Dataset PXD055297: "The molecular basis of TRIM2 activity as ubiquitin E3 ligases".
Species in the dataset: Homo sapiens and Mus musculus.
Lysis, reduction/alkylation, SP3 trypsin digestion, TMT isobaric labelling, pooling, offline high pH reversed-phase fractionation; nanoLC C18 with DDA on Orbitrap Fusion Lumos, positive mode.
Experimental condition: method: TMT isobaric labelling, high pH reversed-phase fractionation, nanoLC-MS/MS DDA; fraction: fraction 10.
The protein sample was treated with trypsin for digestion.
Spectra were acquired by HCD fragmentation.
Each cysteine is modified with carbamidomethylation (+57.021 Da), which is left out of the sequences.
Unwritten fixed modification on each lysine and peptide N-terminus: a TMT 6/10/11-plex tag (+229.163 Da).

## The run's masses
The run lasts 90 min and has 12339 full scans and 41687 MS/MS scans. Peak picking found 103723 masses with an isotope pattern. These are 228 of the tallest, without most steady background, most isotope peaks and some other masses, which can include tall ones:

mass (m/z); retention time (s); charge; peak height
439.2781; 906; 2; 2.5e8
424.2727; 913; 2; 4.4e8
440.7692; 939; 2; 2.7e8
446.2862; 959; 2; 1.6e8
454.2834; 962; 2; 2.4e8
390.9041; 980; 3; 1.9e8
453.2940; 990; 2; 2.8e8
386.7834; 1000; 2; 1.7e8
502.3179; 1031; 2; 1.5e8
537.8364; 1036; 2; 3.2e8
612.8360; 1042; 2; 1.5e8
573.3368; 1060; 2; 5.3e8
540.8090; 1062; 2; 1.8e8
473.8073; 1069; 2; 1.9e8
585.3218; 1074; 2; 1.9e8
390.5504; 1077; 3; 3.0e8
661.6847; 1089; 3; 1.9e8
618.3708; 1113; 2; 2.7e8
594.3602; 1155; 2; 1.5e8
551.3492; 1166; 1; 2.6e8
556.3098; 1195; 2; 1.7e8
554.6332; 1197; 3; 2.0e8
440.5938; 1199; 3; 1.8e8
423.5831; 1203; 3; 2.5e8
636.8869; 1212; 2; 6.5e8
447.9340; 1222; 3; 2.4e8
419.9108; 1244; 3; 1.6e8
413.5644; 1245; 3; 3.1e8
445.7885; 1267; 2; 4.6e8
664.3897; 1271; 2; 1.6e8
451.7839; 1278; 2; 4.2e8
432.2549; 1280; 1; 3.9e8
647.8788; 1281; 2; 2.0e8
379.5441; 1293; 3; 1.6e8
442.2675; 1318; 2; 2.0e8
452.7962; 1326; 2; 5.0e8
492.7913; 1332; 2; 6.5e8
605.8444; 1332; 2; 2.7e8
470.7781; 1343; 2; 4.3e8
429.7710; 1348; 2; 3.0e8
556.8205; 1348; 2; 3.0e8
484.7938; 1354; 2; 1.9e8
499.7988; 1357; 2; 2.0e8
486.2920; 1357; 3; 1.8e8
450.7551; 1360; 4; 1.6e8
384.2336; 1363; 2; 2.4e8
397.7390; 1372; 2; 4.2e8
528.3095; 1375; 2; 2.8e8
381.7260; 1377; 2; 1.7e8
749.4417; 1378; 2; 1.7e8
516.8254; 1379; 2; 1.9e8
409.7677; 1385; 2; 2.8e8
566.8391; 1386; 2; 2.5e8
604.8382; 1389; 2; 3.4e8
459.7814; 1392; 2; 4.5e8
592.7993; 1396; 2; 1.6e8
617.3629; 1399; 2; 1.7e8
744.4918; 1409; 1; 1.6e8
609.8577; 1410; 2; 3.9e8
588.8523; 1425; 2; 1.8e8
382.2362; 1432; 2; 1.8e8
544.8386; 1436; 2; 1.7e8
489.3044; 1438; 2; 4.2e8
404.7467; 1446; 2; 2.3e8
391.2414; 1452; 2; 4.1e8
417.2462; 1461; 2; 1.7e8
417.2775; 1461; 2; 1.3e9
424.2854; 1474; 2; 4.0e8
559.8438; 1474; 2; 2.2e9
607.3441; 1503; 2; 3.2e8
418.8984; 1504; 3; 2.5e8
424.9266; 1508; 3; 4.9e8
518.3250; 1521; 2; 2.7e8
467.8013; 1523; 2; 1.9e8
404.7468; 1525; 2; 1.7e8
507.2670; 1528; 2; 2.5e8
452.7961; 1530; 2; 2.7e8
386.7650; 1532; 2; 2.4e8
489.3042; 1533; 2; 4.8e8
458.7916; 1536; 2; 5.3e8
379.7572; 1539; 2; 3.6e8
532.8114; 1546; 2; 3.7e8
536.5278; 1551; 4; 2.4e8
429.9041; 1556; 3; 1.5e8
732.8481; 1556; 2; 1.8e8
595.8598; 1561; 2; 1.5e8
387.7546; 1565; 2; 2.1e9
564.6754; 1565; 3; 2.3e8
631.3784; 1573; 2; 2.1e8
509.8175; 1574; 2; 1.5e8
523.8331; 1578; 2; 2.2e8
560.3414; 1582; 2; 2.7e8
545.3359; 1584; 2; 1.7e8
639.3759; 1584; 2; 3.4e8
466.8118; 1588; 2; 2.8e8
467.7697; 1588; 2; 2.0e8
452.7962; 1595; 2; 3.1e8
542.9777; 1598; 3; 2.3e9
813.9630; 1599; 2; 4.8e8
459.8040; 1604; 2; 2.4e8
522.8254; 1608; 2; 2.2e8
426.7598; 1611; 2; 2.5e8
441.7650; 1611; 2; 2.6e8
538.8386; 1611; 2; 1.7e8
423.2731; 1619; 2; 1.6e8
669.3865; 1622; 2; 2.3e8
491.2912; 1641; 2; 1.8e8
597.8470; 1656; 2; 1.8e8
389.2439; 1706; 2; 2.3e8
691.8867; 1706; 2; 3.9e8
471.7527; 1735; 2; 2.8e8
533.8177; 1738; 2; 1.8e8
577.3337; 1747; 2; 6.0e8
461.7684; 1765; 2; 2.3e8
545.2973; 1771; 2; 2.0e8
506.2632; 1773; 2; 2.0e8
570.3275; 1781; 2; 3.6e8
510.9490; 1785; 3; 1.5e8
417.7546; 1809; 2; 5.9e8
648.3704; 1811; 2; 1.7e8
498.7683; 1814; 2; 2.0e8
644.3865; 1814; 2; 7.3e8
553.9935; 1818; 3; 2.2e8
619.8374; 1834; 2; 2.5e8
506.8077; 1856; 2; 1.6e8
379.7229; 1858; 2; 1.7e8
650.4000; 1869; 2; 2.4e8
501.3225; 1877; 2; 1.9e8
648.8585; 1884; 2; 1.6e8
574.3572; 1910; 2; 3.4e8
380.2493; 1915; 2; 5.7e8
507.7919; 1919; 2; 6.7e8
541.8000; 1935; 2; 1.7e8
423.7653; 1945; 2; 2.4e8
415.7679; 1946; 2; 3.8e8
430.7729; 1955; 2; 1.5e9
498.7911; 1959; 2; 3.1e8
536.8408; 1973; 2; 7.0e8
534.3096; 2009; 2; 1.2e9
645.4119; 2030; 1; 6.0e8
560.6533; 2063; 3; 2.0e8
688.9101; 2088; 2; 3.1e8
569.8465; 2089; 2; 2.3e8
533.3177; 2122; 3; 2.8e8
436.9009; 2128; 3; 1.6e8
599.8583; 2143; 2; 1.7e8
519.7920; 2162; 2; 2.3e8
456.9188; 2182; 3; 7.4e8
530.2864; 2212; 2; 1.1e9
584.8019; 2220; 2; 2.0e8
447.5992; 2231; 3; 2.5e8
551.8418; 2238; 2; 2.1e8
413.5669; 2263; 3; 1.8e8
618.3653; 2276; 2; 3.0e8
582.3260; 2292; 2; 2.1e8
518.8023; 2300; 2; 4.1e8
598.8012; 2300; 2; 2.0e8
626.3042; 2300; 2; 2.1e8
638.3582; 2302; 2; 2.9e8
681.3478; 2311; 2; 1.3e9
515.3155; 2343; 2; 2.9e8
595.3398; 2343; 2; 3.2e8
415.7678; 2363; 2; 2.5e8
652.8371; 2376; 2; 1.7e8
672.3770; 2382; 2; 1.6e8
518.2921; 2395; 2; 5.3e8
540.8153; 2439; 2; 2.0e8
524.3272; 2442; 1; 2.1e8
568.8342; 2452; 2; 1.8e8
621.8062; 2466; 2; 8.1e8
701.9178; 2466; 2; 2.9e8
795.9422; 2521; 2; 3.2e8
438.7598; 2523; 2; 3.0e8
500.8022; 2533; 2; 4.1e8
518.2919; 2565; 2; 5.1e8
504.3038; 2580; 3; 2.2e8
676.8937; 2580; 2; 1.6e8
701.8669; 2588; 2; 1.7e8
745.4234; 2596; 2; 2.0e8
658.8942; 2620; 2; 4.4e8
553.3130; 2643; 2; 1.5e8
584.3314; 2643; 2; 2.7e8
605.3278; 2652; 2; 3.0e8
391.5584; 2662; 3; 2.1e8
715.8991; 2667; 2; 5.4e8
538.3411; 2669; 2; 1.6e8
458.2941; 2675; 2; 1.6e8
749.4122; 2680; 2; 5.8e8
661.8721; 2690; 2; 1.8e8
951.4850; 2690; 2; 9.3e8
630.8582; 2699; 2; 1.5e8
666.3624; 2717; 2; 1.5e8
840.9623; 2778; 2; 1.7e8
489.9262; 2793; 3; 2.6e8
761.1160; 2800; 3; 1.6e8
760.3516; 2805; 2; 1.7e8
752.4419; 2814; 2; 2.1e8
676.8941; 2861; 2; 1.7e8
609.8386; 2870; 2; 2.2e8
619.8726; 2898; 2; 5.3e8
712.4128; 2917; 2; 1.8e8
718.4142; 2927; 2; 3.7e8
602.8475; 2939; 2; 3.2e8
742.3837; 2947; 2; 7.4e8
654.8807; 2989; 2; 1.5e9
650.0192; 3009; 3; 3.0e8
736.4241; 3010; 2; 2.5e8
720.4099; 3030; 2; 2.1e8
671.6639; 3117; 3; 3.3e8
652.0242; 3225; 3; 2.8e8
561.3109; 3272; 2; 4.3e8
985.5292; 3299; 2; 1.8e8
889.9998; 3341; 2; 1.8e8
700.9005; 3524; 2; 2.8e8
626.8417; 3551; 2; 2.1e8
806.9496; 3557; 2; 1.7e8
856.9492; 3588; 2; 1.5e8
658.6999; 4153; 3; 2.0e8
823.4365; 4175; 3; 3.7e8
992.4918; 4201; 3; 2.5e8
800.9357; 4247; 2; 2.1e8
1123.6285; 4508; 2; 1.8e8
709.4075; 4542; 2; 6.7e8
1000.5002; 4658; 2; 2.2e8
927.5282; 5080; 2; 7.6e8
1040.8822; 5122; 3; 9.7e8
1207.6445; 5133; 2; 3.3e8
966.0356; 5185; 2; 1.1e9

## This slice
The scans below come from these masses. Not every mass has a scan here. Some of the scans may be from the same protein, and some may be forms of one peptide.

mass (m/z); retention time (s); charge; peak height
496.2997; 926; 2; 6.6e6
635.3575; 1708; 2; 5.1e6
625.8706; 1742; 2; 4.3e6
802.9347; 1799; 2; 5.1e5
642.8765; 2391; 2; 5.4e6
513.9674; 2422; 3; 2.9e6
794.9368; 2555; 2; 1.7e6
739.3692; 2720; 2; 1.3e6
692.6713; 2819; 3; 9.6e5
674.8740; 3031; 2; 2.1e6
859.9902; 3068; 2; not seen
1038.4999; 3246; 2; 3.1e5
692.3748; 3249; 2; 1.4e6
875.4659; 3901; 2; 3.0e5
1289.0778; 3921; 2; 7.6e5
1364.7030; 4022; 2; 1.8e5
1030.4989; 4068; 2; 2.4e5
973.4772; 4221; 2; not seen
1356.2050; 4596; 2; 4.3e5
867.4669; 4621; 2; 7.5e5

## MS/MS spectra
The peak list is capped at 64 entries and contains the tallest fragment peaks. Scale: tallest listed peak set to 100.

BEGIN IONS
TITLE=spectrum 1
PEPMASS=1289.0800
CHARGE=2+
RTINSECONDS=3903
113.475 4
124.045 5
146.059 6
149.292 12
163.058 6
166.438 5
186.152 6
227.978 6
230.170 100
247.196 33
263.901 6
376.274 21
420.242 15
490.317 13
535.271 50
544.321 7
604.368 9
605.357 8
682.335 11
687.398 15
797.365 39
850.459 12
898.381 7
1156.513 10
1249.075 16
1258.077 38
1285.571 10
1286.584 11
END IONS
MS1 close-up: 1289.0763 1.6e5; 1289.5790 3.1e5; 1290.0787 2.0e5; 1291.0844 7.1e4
Proposed peptide: unknown

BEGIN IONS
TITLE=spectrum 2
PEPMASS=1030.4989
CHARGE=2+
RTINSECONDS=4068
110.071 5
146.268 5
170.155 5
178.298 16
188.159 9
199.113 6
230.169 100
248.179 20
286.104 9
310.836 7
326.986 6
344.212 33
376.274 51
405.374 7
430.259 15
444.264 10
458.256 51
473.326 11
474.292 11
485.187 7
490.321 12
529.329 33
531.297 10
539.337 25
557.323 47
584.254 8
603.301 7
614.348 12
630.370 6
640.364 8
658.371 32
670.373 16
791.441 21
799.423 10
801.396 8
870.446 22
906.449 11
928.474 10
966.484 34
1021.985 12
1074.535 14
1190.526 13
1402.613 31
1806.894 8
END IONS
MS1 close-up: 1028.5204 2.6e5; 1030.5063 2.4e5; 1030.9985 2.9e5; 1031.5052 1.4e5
Proposed peptide: NNVTPDMMEEMYK
ID confidence: 0.99
Protein: Large ribosomal subunit protein uL18 (Rpl5, P47962)
Marked peaks: whole tag 230.17, b_1 344.21, y_1 376.27, a_2 430.26, b_2 458.26, a_3 529.33, y_2 539.34, b_3 557.32, b_4-18 640.36, b_4 658.37, y_3 670.37, y_4 799.42, b_6 870.45, y_5 928.47, parent-17^2 1021.99, y_7 1190.53, y_9 1402.61

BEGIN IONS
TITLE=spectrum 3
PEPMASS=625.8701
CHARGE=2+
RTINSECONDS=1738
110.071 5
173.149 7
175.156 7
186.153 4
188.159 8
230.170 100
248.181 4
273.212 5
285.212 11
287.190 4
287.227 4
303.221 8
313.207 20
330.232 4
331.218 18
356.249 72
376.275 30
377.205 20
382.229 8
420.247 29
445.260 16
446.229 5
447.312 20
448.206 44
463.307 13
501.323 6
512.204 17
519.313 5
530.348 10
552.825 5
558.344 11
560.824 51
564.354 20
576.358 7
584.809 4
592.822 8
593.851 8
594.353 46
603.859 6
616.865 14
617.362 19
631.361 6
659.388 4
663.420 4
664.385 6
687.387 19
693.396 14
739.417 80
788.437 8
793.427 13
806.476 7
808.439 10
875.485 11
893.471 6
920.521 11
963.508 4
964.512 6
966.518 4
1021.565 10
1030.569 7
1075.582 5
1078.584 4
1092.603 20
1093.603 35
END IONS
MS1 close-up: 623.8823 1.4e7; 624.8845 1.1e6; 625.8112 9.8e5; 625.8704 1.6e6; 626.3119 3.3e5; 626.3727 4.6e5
Proposed peptide: TNLETSK
ID confidence: 0.99
Protein: Non-structural maintenance of chromosomes element 3 homolog (Nsmce3, Q9CPR8)
Marked peaks: whole tag 230.17, a_1 303.22, b_1 331.22, y_1 376.28, b_2 445.26, y_2 463.31, a_3 530.35, b_3 558.34, y_3 564.35, parent-18^2 616.87, parent-17^2 617.36, a_4 659.39, b_4 687.39, y_4 693.40, b_5 788.44, y_5 806.48, y_6 920.52

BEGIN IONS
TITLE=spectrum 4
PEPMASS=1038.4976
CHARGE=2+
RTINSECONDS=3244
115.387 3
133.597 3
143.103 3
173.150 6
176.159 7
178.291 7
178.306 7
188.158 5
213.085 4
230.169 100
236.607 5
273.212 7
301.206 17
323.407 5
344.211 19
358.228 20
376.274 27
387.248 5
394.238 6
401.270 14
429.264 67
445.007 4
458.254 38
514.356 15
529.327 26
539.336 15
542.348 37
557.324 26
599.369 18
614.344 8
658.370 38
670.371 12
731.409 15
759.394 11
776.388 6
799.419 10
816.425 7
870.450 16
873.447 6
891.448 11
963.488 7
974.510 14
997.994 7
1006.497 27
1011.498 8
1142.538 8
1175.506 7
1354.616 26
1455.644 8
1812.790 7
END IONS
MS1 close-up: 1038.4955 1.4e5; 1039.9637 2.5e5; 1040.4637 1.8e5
Compared with scan 2, this peptide measures about 16.00 Da heavier. The peaks in common include scan 2's b_2, b_3, b_4, b_6, y_1, y_2, y_3 and y_4.
Proposed peptide: NNVTPDM(+15.99)MEEMYK
ID confidence: 0.55
Other possibilities: NNVTPDMM(+15.99)EEMYK (0.45)
Protein: Large ribosomal subunit protein uL18 (Rpl5, P47962)
Marked peaks, taking the likeliest candidate: whole tag 230.17, b_1 344.21, y_1 376.27, b_2 458.25, a_3 529.33, y_2 539.34, b_3 557.32, b_4 658.37, y_3 670.37, y_4 799.42, b_6 870.45, parent-64^2 1006.50, y_7-64 1142.54, y_9-64 1354.62

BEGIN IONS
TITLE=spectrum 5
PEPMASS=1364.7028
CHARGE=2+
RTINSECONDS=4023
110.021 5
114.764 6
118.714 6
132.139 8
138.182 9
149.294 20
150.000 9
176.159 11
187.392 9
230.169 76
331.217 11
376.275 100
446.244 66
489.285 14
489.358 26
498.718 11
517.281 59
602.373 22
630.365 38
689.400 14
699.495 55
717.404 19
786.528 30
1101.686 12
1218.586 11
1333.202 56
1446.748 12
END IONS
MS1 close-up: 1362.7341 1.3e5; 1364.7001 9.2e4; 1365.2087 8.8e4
Proposed peptide: TDAISM(+15.99)TSDDSVTGSEVSPLIK isolated at M+1
ID confidence: 0.90
Protein: Histone-lysine N-methyltransferase SETD2 (Setd2, E9Q5F9)
Marked peaks: whole tag 230.17, b_1 331.22, y_1 376.28, b_2 446.24, a_3 489.29, y_2 489.36, b_3 517.28, a_4 602.37, b_4 630.37, y_4 699.50, y_5 786.53

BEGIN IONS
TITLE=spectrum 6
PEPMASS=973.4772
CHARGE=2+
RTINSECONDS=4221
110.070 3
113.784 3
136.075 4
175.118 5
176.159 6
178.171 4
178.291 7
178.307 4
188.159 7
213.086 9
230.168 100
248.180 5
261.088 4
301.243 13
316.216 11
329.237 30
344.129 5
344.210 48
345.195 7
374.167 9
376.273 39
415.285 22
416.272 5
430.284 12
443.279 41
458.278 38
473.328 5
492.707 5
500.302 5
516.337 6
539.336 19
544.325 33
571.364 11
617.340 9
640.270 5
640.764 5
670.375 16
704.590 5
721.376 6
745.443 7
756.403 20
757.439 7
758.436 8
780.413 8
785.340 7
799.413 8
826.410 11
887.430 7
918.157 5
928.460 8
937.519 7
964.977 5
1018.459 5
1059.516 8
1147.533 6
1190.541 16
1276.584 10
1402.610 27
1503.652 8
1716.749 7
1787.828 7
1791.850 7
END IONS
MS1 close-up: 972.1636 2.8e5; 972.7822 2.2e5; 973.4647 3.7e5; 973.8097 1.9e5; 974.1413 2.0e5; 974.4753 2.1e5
Against scan 2, this peptide measures about 114.04 Da lighter. Shared peaks include that scan's b_1, y_1, y_2, y_3, y_4, y_5, y_7 and y_9. Moved by the same mass: scan 2's b_3 to 443.28 (b_2 here), b_4 to 544.33 (b_3 here), b_6 to 756.40 (b_5 here).
Proposed peptide: NVTPDMMEEMYK
ID confidence: 0.99
Protein: Large ribosomal subunit protein uL18 (Rpl5, P47962)
Marked peaks: immonium Y 136.08, internal-PD 213.09, whole tag 230.17, internal-ME 261.09, a_1 316.22, b_1 344.21, y_1 376.27, a_2 415.29, b_2 443.28, a_3 516.34, y_2 539.34, b_3 544.33, y_3 670.38, b_5 756.40, y_4 799.41, b_6 887.43, y_5 928.46, b_8 1147.53, y_7 1190.54, b_9 1276.58, y_9 1402.61, y_10 1503.65

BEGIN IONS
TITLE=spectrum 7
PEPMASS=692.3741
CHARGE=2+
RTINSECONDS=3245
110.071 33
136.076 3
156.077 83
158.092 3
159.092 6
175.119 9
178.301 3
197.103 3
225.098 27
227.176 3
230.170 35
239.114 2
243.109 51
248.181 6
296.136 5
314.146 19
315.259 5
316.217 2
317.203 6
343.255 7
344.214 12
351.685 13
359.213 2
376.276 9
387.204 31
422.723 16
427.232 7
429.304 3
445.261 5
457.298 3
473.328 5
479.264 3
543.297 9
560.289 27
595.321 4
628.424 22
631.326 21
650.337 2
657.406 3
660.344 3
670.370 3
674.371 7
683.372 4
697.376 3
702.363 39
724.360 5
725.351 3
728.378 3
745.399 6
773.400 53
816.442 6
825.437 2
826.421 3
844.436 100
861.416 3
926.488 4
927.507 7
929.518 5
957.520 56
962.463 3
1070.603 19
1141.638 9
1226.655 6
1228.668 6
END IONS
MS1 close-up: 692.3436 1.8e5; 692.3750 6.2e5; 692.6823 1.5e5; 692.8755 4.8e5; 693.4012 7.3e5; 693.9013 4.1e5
Proposed peptide: NTDAAAALLASH
ID confidence: 0.99
Protein: Neurogenic locus notch homolog protein 2 (Notch2, O35516)
Marked peaks: immonium H 110.07, y_1 156.08, y_2-18 225.10, internal-LL 227.18, whole tag 230.17, y_2 243.11, y_3-18 296.14, y_3 314.15, a_1 316.22, b_1 344.21, y_4 427.23, b_2 445.26, b_3 560.29, b_4 631.33, a_5 674.37, parent-18^2 683.37, b_5 702.36, a_6 745.40, b_6 773.40, a_7 816.44, b_7-18 826.42, b_7 844.44, b_8 957.52, b_9 1070.60, b_10 1141.64, b_11 1228.67

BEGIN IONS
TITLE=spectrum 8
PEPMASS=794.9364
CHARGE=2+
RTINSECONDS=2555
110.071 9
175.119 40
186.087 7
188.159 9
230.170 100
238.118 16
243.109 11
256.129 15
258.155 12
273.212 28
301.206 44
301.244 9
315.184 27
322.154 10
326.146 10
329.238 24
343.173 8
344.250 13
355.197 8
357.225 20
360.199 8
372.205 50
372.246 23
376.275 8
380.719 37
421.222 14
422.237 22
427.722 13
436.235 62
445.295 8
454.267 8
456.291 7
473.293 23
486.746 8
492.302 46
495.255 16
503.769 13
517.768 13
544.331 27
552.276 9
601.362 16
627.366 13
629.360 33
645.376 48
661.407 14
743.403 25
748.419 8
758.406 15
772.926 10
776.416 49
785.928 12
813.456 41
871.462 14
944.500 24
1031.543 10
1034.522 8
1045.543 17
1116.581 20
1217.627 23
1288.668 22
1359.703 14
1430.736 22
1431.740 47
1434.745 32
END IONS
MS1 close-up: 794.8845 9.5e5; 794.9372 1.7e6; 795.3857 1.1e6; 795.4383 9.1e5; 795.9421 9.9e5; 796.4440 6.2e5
Proposed peptide: AATATMPASVVGQR
ID confidence: 0.99
Protein: PHD finger protein 21A (Phf21a, Q6ZPK0)
Marked peaks: y_1 175.12, whole tag 230.17, internal-PAS-18 238.12, internal-PAS 256.13, a_1 273.21, b_1 301.21, y_3-17 343.17, a_2 344.25, internal-PASV 355.20, y_3 360.20, b_2 372.25, a_3 445.30, internal-PASVV 454.27, b_3 473.29, b_4 544.33, b_5-18 627.37, b_5 645.38, a_6 748.42, b_6-18 758.41, b_6 776.42, parent-18^2 785.93, y_8 813.46, b_8 944.50, b_9 1031.54, y_10 1045.54, y_11 1116.58, y_12 1217.63, y_13 1288.67

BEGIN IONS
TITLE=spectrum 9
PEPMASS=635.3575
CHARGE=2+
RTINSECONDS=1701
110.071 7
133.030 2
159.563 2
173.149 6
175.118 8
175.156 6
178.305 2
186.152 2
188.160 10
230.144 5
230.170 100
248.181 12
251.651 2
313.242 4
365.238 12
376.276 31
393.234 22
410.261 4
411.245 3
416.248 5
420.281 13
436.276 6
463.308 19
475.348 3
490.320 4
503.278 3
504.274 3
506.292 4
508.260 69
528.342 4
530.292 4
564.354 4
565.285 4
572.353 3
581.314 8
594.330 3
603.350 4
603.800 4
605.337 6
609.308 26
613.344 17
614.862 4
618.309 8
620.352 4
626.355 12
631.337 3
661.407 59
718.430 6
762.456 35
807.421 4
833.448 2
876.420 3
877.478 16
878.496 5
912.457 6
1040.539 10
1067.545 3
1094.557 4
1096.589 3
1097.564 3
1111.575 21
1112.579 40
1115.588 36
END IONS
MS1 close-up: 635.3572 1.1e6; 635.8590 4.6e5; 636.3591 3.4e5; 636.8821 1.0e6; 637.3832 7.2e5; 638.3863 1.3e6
Proposed peptide: YDTPTSK
ID confidence: 0.99
Protein: Histone-lysine N-methyltransferase SETD2 (Setd2, E9Q5F9)
Marked peaks: whole tag 230.17, a_1 365.24, y_1 376.28, b_1 393.23, y_2 463.31, b_2 508.26, y_3 564.35, a_3 581.31, b_3 609.31, parent-18^2 626.36, y_4 661.41, y_5 762.46, y_6 877.48

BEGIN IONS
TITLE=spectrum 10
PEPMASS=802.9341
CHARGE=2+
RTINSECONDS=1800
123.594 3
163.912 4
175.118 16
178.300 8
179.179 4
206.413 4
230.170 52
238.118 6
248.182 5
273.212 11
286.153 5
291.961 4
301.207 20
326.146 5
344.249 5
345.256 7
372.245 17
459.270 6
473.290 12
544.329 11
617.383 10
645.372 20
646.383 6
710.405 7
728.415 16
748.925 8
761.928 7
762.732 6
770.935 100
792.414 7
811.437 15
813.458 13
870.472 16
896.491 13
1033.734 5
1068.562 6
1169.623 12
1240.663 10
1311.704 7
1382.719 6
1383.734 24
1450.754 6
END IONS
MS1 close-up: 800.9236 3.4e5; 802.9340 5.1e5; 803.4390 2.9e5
Relative to scan 8, this peptide measures about 16.00 Da heavier. Shared peaks include that scan's b_1, b_2, b_3, b_4, b_5, y_1 and y_8. Shifted by that mass: scan 8's b_6 to 792.41.
Proposed peptide: AATATM(+15.99)PASVVGQR
ID confidence: 0.99
Protein: PHD finger protein 21A (Phf21a, Q6ZPK0)
Marked peaks: y_1 175.12, whole tag 230.17, a_1 273.21, y_2-17 286.15, b_1 301.21, a_2 344.25, b_2 372.25, y_4 459.27, b_3 473.29, b_4 544.33, a_5 617.38, b_5 645.37, b_6-64 728.42, parent-64^2 770.94, b_6 792.41, y_8 813.46, y_9-64 896.49, y_12-64 1169.62, y_13-64 1240.66

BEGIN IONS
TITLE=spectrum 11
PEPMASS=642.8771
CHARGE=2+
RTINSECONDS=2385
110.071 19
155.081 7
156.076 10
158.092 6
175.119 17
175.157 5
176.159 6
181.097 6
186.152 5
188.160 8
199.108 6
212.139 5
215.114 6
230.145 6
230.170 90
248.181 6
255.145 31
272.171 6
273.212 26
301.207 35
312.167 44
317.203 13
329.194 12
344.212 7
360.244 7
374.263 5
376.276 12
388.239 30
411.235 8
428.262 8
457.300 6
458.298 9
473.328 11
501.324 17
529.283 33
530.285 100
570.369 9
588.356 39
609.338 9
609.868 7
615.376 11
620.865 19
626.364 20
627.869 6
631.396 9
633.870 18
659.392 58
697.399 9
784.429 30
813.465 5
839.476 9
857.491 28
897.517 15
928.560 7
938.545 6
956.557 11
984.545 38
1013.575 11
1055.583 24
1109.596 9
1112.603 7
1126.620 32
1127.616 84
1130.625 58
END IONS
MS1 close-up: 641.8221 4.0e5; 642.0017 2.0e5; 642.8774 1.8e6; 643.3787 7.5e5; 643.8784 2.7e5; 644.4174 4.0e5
Proposed peptide: ASLSAPTVGPR
ID confidence: 0.99
Protein: Non-structural maintenance of chromosomes element 3 homolog (Nsmce3, Q9CPR8)
Marked peaks: internal-GP 155.08, y_1-17 158.09, y_1 175.12, internal-PT-18 181.10, internal-PT 199.11, whole tag 230.17, y_2-17 255.15, y_2 272.17, a_1 273.21, b_1 301.21, y_3-17 312.17, y_3 329.19, a_2 360.24, b_2 388.24, y_4-17 411.24, y_4 428.26, a_3 473.33, b_3 501.32, b_4 588.36, y_6-17 609.34, y_6 626.36, a_5 631.40, parent-18^2 633.87, b_5 659.39, y_7 697.40, y_8 784.43, b_7-18 839.48, b_7 857.49, y_9 897.52, a_8 928.56, b_8-18 938.55, b_8 956.56, y_10 984.55, b_9 1013.58

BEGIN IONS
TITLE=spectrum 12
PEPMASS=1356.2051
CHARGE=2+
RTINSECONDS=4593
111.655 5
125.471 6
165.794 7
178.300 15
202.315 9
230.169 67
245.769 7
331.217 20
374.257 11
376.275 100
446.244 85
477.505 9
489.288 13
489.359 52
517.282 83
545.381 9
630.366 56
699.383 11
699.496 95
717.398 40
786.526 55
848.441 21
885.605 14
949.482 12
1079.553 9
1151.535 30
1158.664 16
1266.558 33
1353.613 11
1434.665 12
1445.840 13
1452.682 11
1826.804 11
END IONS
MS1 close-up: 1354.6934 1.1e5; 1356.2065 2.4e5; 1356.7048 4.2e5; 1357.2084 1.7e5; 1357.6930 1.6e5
Proposed peptide: TDAISMTSDDSVTGSEVSPLIK
ID confidence: 0.99
Protein: Histone-lysine N-methyltransferase SETD2 (Setd2, E9Q5F9)
Marked peaks: whole tag 230.17, b_1 331.22, y_1 376.28, b_2 446.24, a_3 489.29, y_2 489.36, b_3 517.28, b_4 630.37, b_5-18 699.38, y_4 699.50, b_5 717.40, y_5 786.53, b_6 848.44, y_6 885.61, b_7 949.48, b_9 1151.54, b_10 1266.56, b_11 1353.61, b_12-18 1434.67, y_12 1445.84, b_12 1452.68, b_16 1826.80

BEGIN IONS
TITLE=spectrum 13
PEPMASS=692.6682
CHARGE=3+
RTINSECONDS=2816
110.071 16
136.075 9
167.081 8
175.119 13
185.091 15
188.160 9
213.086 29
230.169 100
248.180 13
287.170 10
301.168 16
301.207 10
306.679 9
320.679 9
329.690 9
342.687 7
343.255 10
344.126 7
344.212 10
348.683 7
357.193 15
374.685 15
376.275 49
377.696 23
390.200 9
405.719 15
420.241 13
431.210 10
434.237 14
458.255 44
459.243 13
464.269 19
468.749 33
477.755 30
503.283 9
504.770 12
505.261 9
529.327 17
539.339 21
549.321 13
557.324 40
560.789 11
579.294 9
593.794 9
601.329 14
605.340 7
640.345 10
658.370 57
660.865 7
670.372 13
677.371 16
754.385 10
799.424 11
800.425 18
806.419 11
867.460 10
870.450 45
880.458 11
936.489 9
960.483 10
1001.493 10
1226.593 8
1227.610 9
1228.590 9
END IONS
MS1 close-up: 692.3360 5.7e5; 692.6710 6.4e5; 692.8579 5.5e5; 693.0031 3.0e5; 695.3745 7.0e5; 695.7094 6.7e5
Compared with scan 2, this peptide measures about 16.00 Da heavier. The peaks in common include that scan's b_2, b_3, b_4, b_6, y_1, y_2, y_3 and y_4.
Proposed peptide: NNVTPDMM(+15.99)EEMYK
ID confidence: 0.95
Protein: Large ribosomal subunit protein uL18 (Rpl5, P47962)
Marked peaks: immonium Y 136.08, whole tag 230.17, internal-PDM 344.13, b_1 344.21, y_1 376.28, b_2 458.26, a_3 529.33, y_2 539.34, b_3 557.32, b_4 658.37, y_3 670.37, y_4 799.42, b_6 870.45, b_7 1001.49

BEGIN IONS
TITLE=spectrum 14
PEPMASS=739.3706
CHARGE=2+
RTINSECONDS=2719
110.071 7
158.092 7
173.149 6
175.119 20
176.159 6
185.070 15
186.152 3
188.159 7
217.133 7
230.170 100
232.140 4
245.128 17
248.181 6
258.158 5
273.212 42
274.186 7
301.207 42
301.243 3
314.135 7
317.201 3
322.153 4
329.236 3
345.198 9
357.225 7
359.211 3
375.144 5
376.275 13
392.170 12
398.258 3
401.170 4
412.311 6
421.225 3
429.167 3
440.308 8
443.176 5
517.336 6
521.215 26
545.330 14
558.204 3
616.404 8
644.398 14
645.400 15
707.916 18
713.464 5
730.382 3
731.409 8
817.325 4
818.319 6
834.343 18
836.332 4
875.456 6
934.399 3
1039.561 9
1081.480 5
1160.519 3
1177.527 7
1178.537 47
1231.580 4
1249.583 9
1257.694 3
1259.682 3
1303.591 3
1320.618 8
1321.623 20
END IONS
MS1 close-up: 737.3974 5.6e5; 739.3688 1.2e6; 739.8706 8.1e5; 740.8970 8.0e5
Proposed peptide: APFVPTDECGR
ID confidence: 0.99
Protein: Cytoplasmic 60S subunit biogenesis factor ZNF622 (Znf622, Q91VY9)
Marked peaks: y_1-17 158.09, y_1 175.12, whole tag 230.17, y_2 232.14, a_1 273.21, b_1 301.21, internal-PTD 314.14, y_3-17 375.14, y_3 392.17, b_2 398.26, internal-PTDE 443.18, a_3 517.34, y_4 521.22, b_3 545.33, a_4 616.40, b_4 644.40, y_7-17 817.33, y_7 834.34, y_10-17 1160.52, y_10 1177.53

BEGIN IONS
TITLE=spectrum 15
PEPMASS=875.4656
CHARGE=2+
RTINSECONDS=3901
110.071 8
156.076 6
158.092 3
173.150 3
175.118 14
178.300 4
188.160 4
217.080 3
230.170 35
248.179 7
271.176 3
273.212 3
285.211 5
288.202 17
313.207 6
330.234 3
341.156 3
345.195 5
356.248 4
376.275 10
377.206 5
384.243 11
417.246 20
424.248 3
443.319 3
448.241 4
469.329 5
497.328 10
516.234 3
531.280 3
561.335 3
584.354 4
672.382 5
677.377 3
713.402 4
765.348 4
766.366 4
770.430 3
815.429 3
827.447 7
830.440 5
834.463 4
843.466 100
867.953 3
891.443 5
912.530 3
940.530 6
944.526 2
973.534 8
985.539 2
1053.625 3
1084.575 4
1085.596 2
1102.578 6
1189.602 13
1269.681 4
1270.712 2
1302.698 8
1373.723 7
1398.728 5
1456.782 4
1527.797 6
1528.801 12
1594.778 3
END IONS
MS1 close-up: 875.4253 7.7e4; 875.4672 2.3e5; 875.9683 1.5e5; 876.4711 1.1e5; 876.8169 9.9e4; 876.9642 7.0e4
Proposed peptide: M(+15.99)AISEGGLLTDEIR
ID confidence: 0.99
Protein: TBC1 domain family member 20 (Tbc1d20, Q9D9I4)
Marked peaks: y_1-17 158.09, y_1 175.12, whole tag 230.17, y_2-17 271.18, y_2 288.20, b_1 377.21, b_2-64 384.24, y_3 417.25, b_2 448.24, b_3-64 497.33, b_3 561.34, b_5-64 713.40, b_7-64 827.45, parent-64^2 843.47, b_7 891.44, b_8-64 940.53, y_9 973.53, y_10-18 1084.58, y_10 1102.58, y_11 1189.60, b_11-64 1269.68, y_12 1302.70, y_13 1373.72, b_12-64 1398.73

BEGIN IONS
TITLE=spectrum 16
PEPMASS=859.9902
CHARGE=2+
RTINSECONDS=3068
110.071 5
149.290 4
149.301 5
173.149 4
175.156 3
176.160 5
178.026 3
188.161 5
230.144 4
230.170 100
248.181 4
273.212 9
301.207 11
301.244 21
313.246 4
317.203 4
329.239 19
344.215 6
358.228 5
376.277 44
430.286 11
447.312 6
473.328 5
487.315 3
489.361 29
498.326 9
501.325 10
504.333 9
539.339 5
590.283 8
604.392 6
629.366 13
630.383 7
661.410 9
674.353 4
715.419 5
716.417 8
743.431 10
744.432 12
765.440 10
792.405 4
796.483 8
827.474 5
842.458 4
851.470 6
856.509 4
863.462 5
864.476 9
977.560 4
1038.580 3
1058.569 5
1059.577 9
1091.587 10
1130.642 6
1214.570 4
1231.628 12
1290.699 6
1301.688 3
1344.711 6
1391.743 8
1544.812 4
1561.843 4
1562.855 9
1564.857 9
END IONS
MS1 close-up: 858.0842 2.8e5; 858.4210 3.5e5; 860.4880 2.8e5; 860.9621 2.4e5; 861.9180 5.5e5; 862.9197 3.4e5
Proposed peptide: VTAQNLSDGDIK
ID confidence: 0.99
Protein: Coiled-coil and C2 domain-containing protein 2A (Cc2d2a, Q8CFW7)
Marked peaks: whole tag 230.17, a_1 301.24, b_1 329.24, y_1 376.28, b_2 430.29, a_3 473.33, y_2 489.36, b_3 501.33, y_3 604.39, y_4 661.41, b_5 743.43, parent-17^2 851.47, b_6 856.51, y_6 863.46, b_8 1058.57

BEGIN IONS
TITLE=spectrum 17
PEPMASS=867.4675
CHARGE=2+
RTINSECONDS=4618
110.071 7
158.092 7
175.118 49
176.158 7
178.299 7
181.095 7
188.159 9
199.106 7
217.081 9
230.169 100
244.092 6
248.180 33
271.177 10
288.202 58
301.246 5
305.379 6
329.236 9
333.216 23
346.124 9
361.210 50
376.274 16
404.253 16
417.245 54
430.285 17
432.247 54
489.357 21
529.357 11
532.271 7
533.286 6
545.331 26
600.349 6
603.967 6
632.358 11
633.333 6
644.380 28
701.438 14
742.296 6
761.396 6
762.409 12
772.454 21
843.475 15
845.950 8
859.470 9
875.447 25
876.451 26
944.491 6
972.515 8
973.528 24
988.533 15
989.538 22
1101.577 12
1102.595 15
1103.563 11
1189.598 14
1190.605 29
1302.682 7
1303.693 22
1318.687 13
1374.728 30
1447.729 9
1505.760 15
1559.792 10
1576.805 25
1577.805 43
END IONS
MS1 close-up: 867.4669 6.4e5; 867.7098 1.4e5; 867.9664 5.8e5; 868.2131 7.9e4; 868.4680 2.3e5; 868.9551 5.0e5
Relative to scan 15, this peptide measures about 16.00 Da lighter. The peaks in common include scan 15's y_1, y_2, y_3, y_9, y_11 and y_12. Moved by the same mass: that scan's b_1 to 361.21, b_2 to 432.25, b_3 to 545.33, b_7 to 875.45.
Proposed peptide: MAISEGGLLTDEIR
ID confidence: 0.99
Protein: TBC1 domain family member 20 (Tbc1d20, Q9D9I4)
Marked peaks: y_1-17 158.09, y_1 175.12, internal-SE 217.08, whole tag 230.17, internal-EGG 244.09, y_2-17 271.18, y_2 288.20, a_1 333.22, internal-TDE 346.12, b_1 361.21, a_2 404.25, y_3 417.25, b_2 432.25, y_4 532.27, b_3 545.33, b_4 632.36, b_5 761.40, b_7 875.45, b_7+i 876.45, y_9 973.53, b_8 988.53, y_11 1189.60, y_12 1302.68

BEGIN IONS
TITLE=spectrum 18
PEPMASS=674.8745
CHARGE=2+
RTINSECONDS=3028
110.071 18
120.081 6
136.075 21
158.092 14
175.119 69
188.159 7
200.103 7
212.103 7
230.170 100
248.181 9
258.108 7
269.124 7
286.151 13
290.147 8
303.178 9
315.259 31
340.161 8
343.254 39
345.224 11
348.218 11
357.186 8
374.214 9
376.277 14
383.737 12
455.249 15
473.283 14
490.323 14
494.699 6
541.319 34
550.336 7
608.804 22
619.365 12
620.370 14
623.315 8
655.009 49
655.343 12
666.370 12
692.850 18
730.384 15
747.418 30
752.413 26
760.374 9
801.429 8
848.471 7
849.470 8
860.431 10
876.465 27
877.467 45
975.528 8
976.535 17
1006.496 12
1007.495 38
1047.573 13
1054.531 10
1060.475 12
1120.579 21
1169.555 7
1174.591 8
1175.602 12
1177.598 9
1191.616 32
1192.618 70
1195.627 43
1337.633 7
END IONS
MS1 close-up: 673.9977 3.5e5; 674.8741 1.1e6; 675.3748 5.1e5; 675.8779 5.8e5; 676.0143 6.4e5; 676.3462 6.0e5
Proposed peptide: LFEQEVAQR
ID confidence: 0.99
Protein: Histone-lysine N-methyltransferase SETD2 (Setd2, E9Q5F9)
Marked peaks: immonium F 120.08, y_1-17 158.09, y_1 175.12, whole tag 230.17, y_2-17 286.15, y_2 303.18, a_1 315.26, b_1 343.25, y_3-17 357.19, y_3 374.21, y_4 473.28, b_2 490.32, b_3 619.37, y_6 730.38, b_4 747.42, a_5 848.47, b_5 876.47, b_6 975.53, y_8 1006.50

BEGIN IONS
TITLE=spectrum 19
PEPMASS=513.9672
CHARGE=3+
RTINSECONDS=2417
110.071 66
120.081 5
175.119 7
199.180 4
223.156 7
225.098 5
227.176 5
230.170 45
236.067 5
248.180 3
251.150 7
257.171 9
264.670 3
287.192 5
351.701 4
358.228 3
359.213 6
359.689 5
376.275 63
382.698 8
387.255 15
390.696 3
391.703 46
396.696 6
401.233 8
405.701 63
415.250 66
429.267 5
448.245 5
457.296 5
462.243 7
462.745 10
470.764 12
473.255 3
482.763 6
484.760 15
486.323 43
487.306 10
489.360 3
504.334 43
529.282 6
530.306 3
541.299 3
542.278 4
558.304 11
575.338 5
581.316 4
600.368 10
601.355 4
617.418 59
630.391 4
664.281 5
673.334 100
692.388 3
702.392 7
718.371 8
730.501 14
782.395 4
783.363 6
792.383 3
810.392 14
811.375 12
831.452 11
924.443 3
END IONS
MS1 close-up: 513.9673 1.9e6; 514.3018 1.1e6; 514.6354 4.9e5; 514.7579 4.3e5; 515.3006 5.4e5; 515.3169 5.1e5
Proposed peptide: EQADHLLQK
ID confidence: 0.99
Protein: Histone-lysine N-methyltransferase SETD2 (Setd2, E9Q5F9)
Marked peaks: immonium H 110.07, internal-LL-28 199.18, internal-HL-28 223.16, internal-LL 227.18, whole tag 230.17, internal-HL 251.15, b_1 359.21, y_1 376.28, b_5-18^2 396.70, b_5^2 405.70, b_6^2 462.24, y_2-18 486.32, y_2-17 487.31, y_2 504.33, b_3 558.30, y_3 617.42, b_4 673.33, y_4 730.50, a_5 782.40, b_5-18 792.38, b_5 810.39

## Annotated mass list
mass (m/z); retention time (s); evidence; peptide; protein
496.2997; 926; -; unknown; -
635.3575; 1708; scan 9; YDTPTSK; Setd2
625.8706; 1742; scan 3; TNLETSK; Nsmce3
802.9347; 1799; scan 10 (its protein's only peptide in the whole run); AATATM(+15.99)PASVVGQR; Phf21a (rests on one peptide)
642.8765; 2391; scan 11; ASLSAPTVGPR; Nsmce3
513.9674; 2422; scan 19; EQADHLLQK; Setd2
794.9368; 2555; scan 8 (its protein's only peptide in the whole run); AATATMPASVVGQR; Phf21a (rests on one peptide)
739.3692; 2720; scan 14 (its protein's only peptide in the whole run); APFVPTDECGR; Znf622 (rests on one peptide)
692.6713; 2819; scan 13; NNVTPDMM(+15.99)EEMYK; Rpl5
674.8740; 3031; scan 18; LFEQEVAQR; Setd2
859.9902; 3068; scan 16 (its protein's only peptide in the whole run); VTAQNLSDGDIK; Cc2d2a (rests on one peptide)
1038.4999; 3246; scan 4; NNVTPDM(+15.99)MEEMYK (site uncertain); Rpl5
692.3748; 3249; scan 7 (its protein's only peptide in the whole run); NTDAAAALLASH; Notch2 (rests on one peptide)
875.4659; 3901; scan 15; M(+15.99)AISEGGLLTDEIR; Tbc1d20
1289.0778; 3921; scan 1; unknown; -
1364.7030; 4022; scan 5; TDAISM(+15.99)TSDDSVTGSEVSPLIK isolated at M+1; Setd2
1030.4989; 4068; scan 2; NNVTPDMMEEMYK; Rpl5
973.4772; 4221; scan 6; NVTPDMMEEMYK; Rpl5
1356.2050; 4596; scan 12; TDAISMTSDDSVTGSEVSPLIK; Setd2
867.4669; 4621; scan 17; MAISEGGLLTDEIR; Tbc1d20

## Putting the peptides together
- Scans 2, 4, 6 and 13: 2 peptides of Large ribosomal subunit protein uL18 (Rpl5, P47962). These scans cover residues 229-241 of its 297 residues.
- Scans 3 and 11: 2 peptides of Non-structural maintenance of chromosomes element 3 homolog (Nsmce3, Q9CPR8). These scans cover residues 44-54 and 228-234 of its 279 residues.
- Scans 5, 9, 12, 18 and 19: 4 peptides of Histone-lysine N-methyltransferase SETD2 (Setd2, E9Q5F9). These scans cover residues 274-282, 690-711, 2072-2078 and 2097-2105 of its 2537 residues.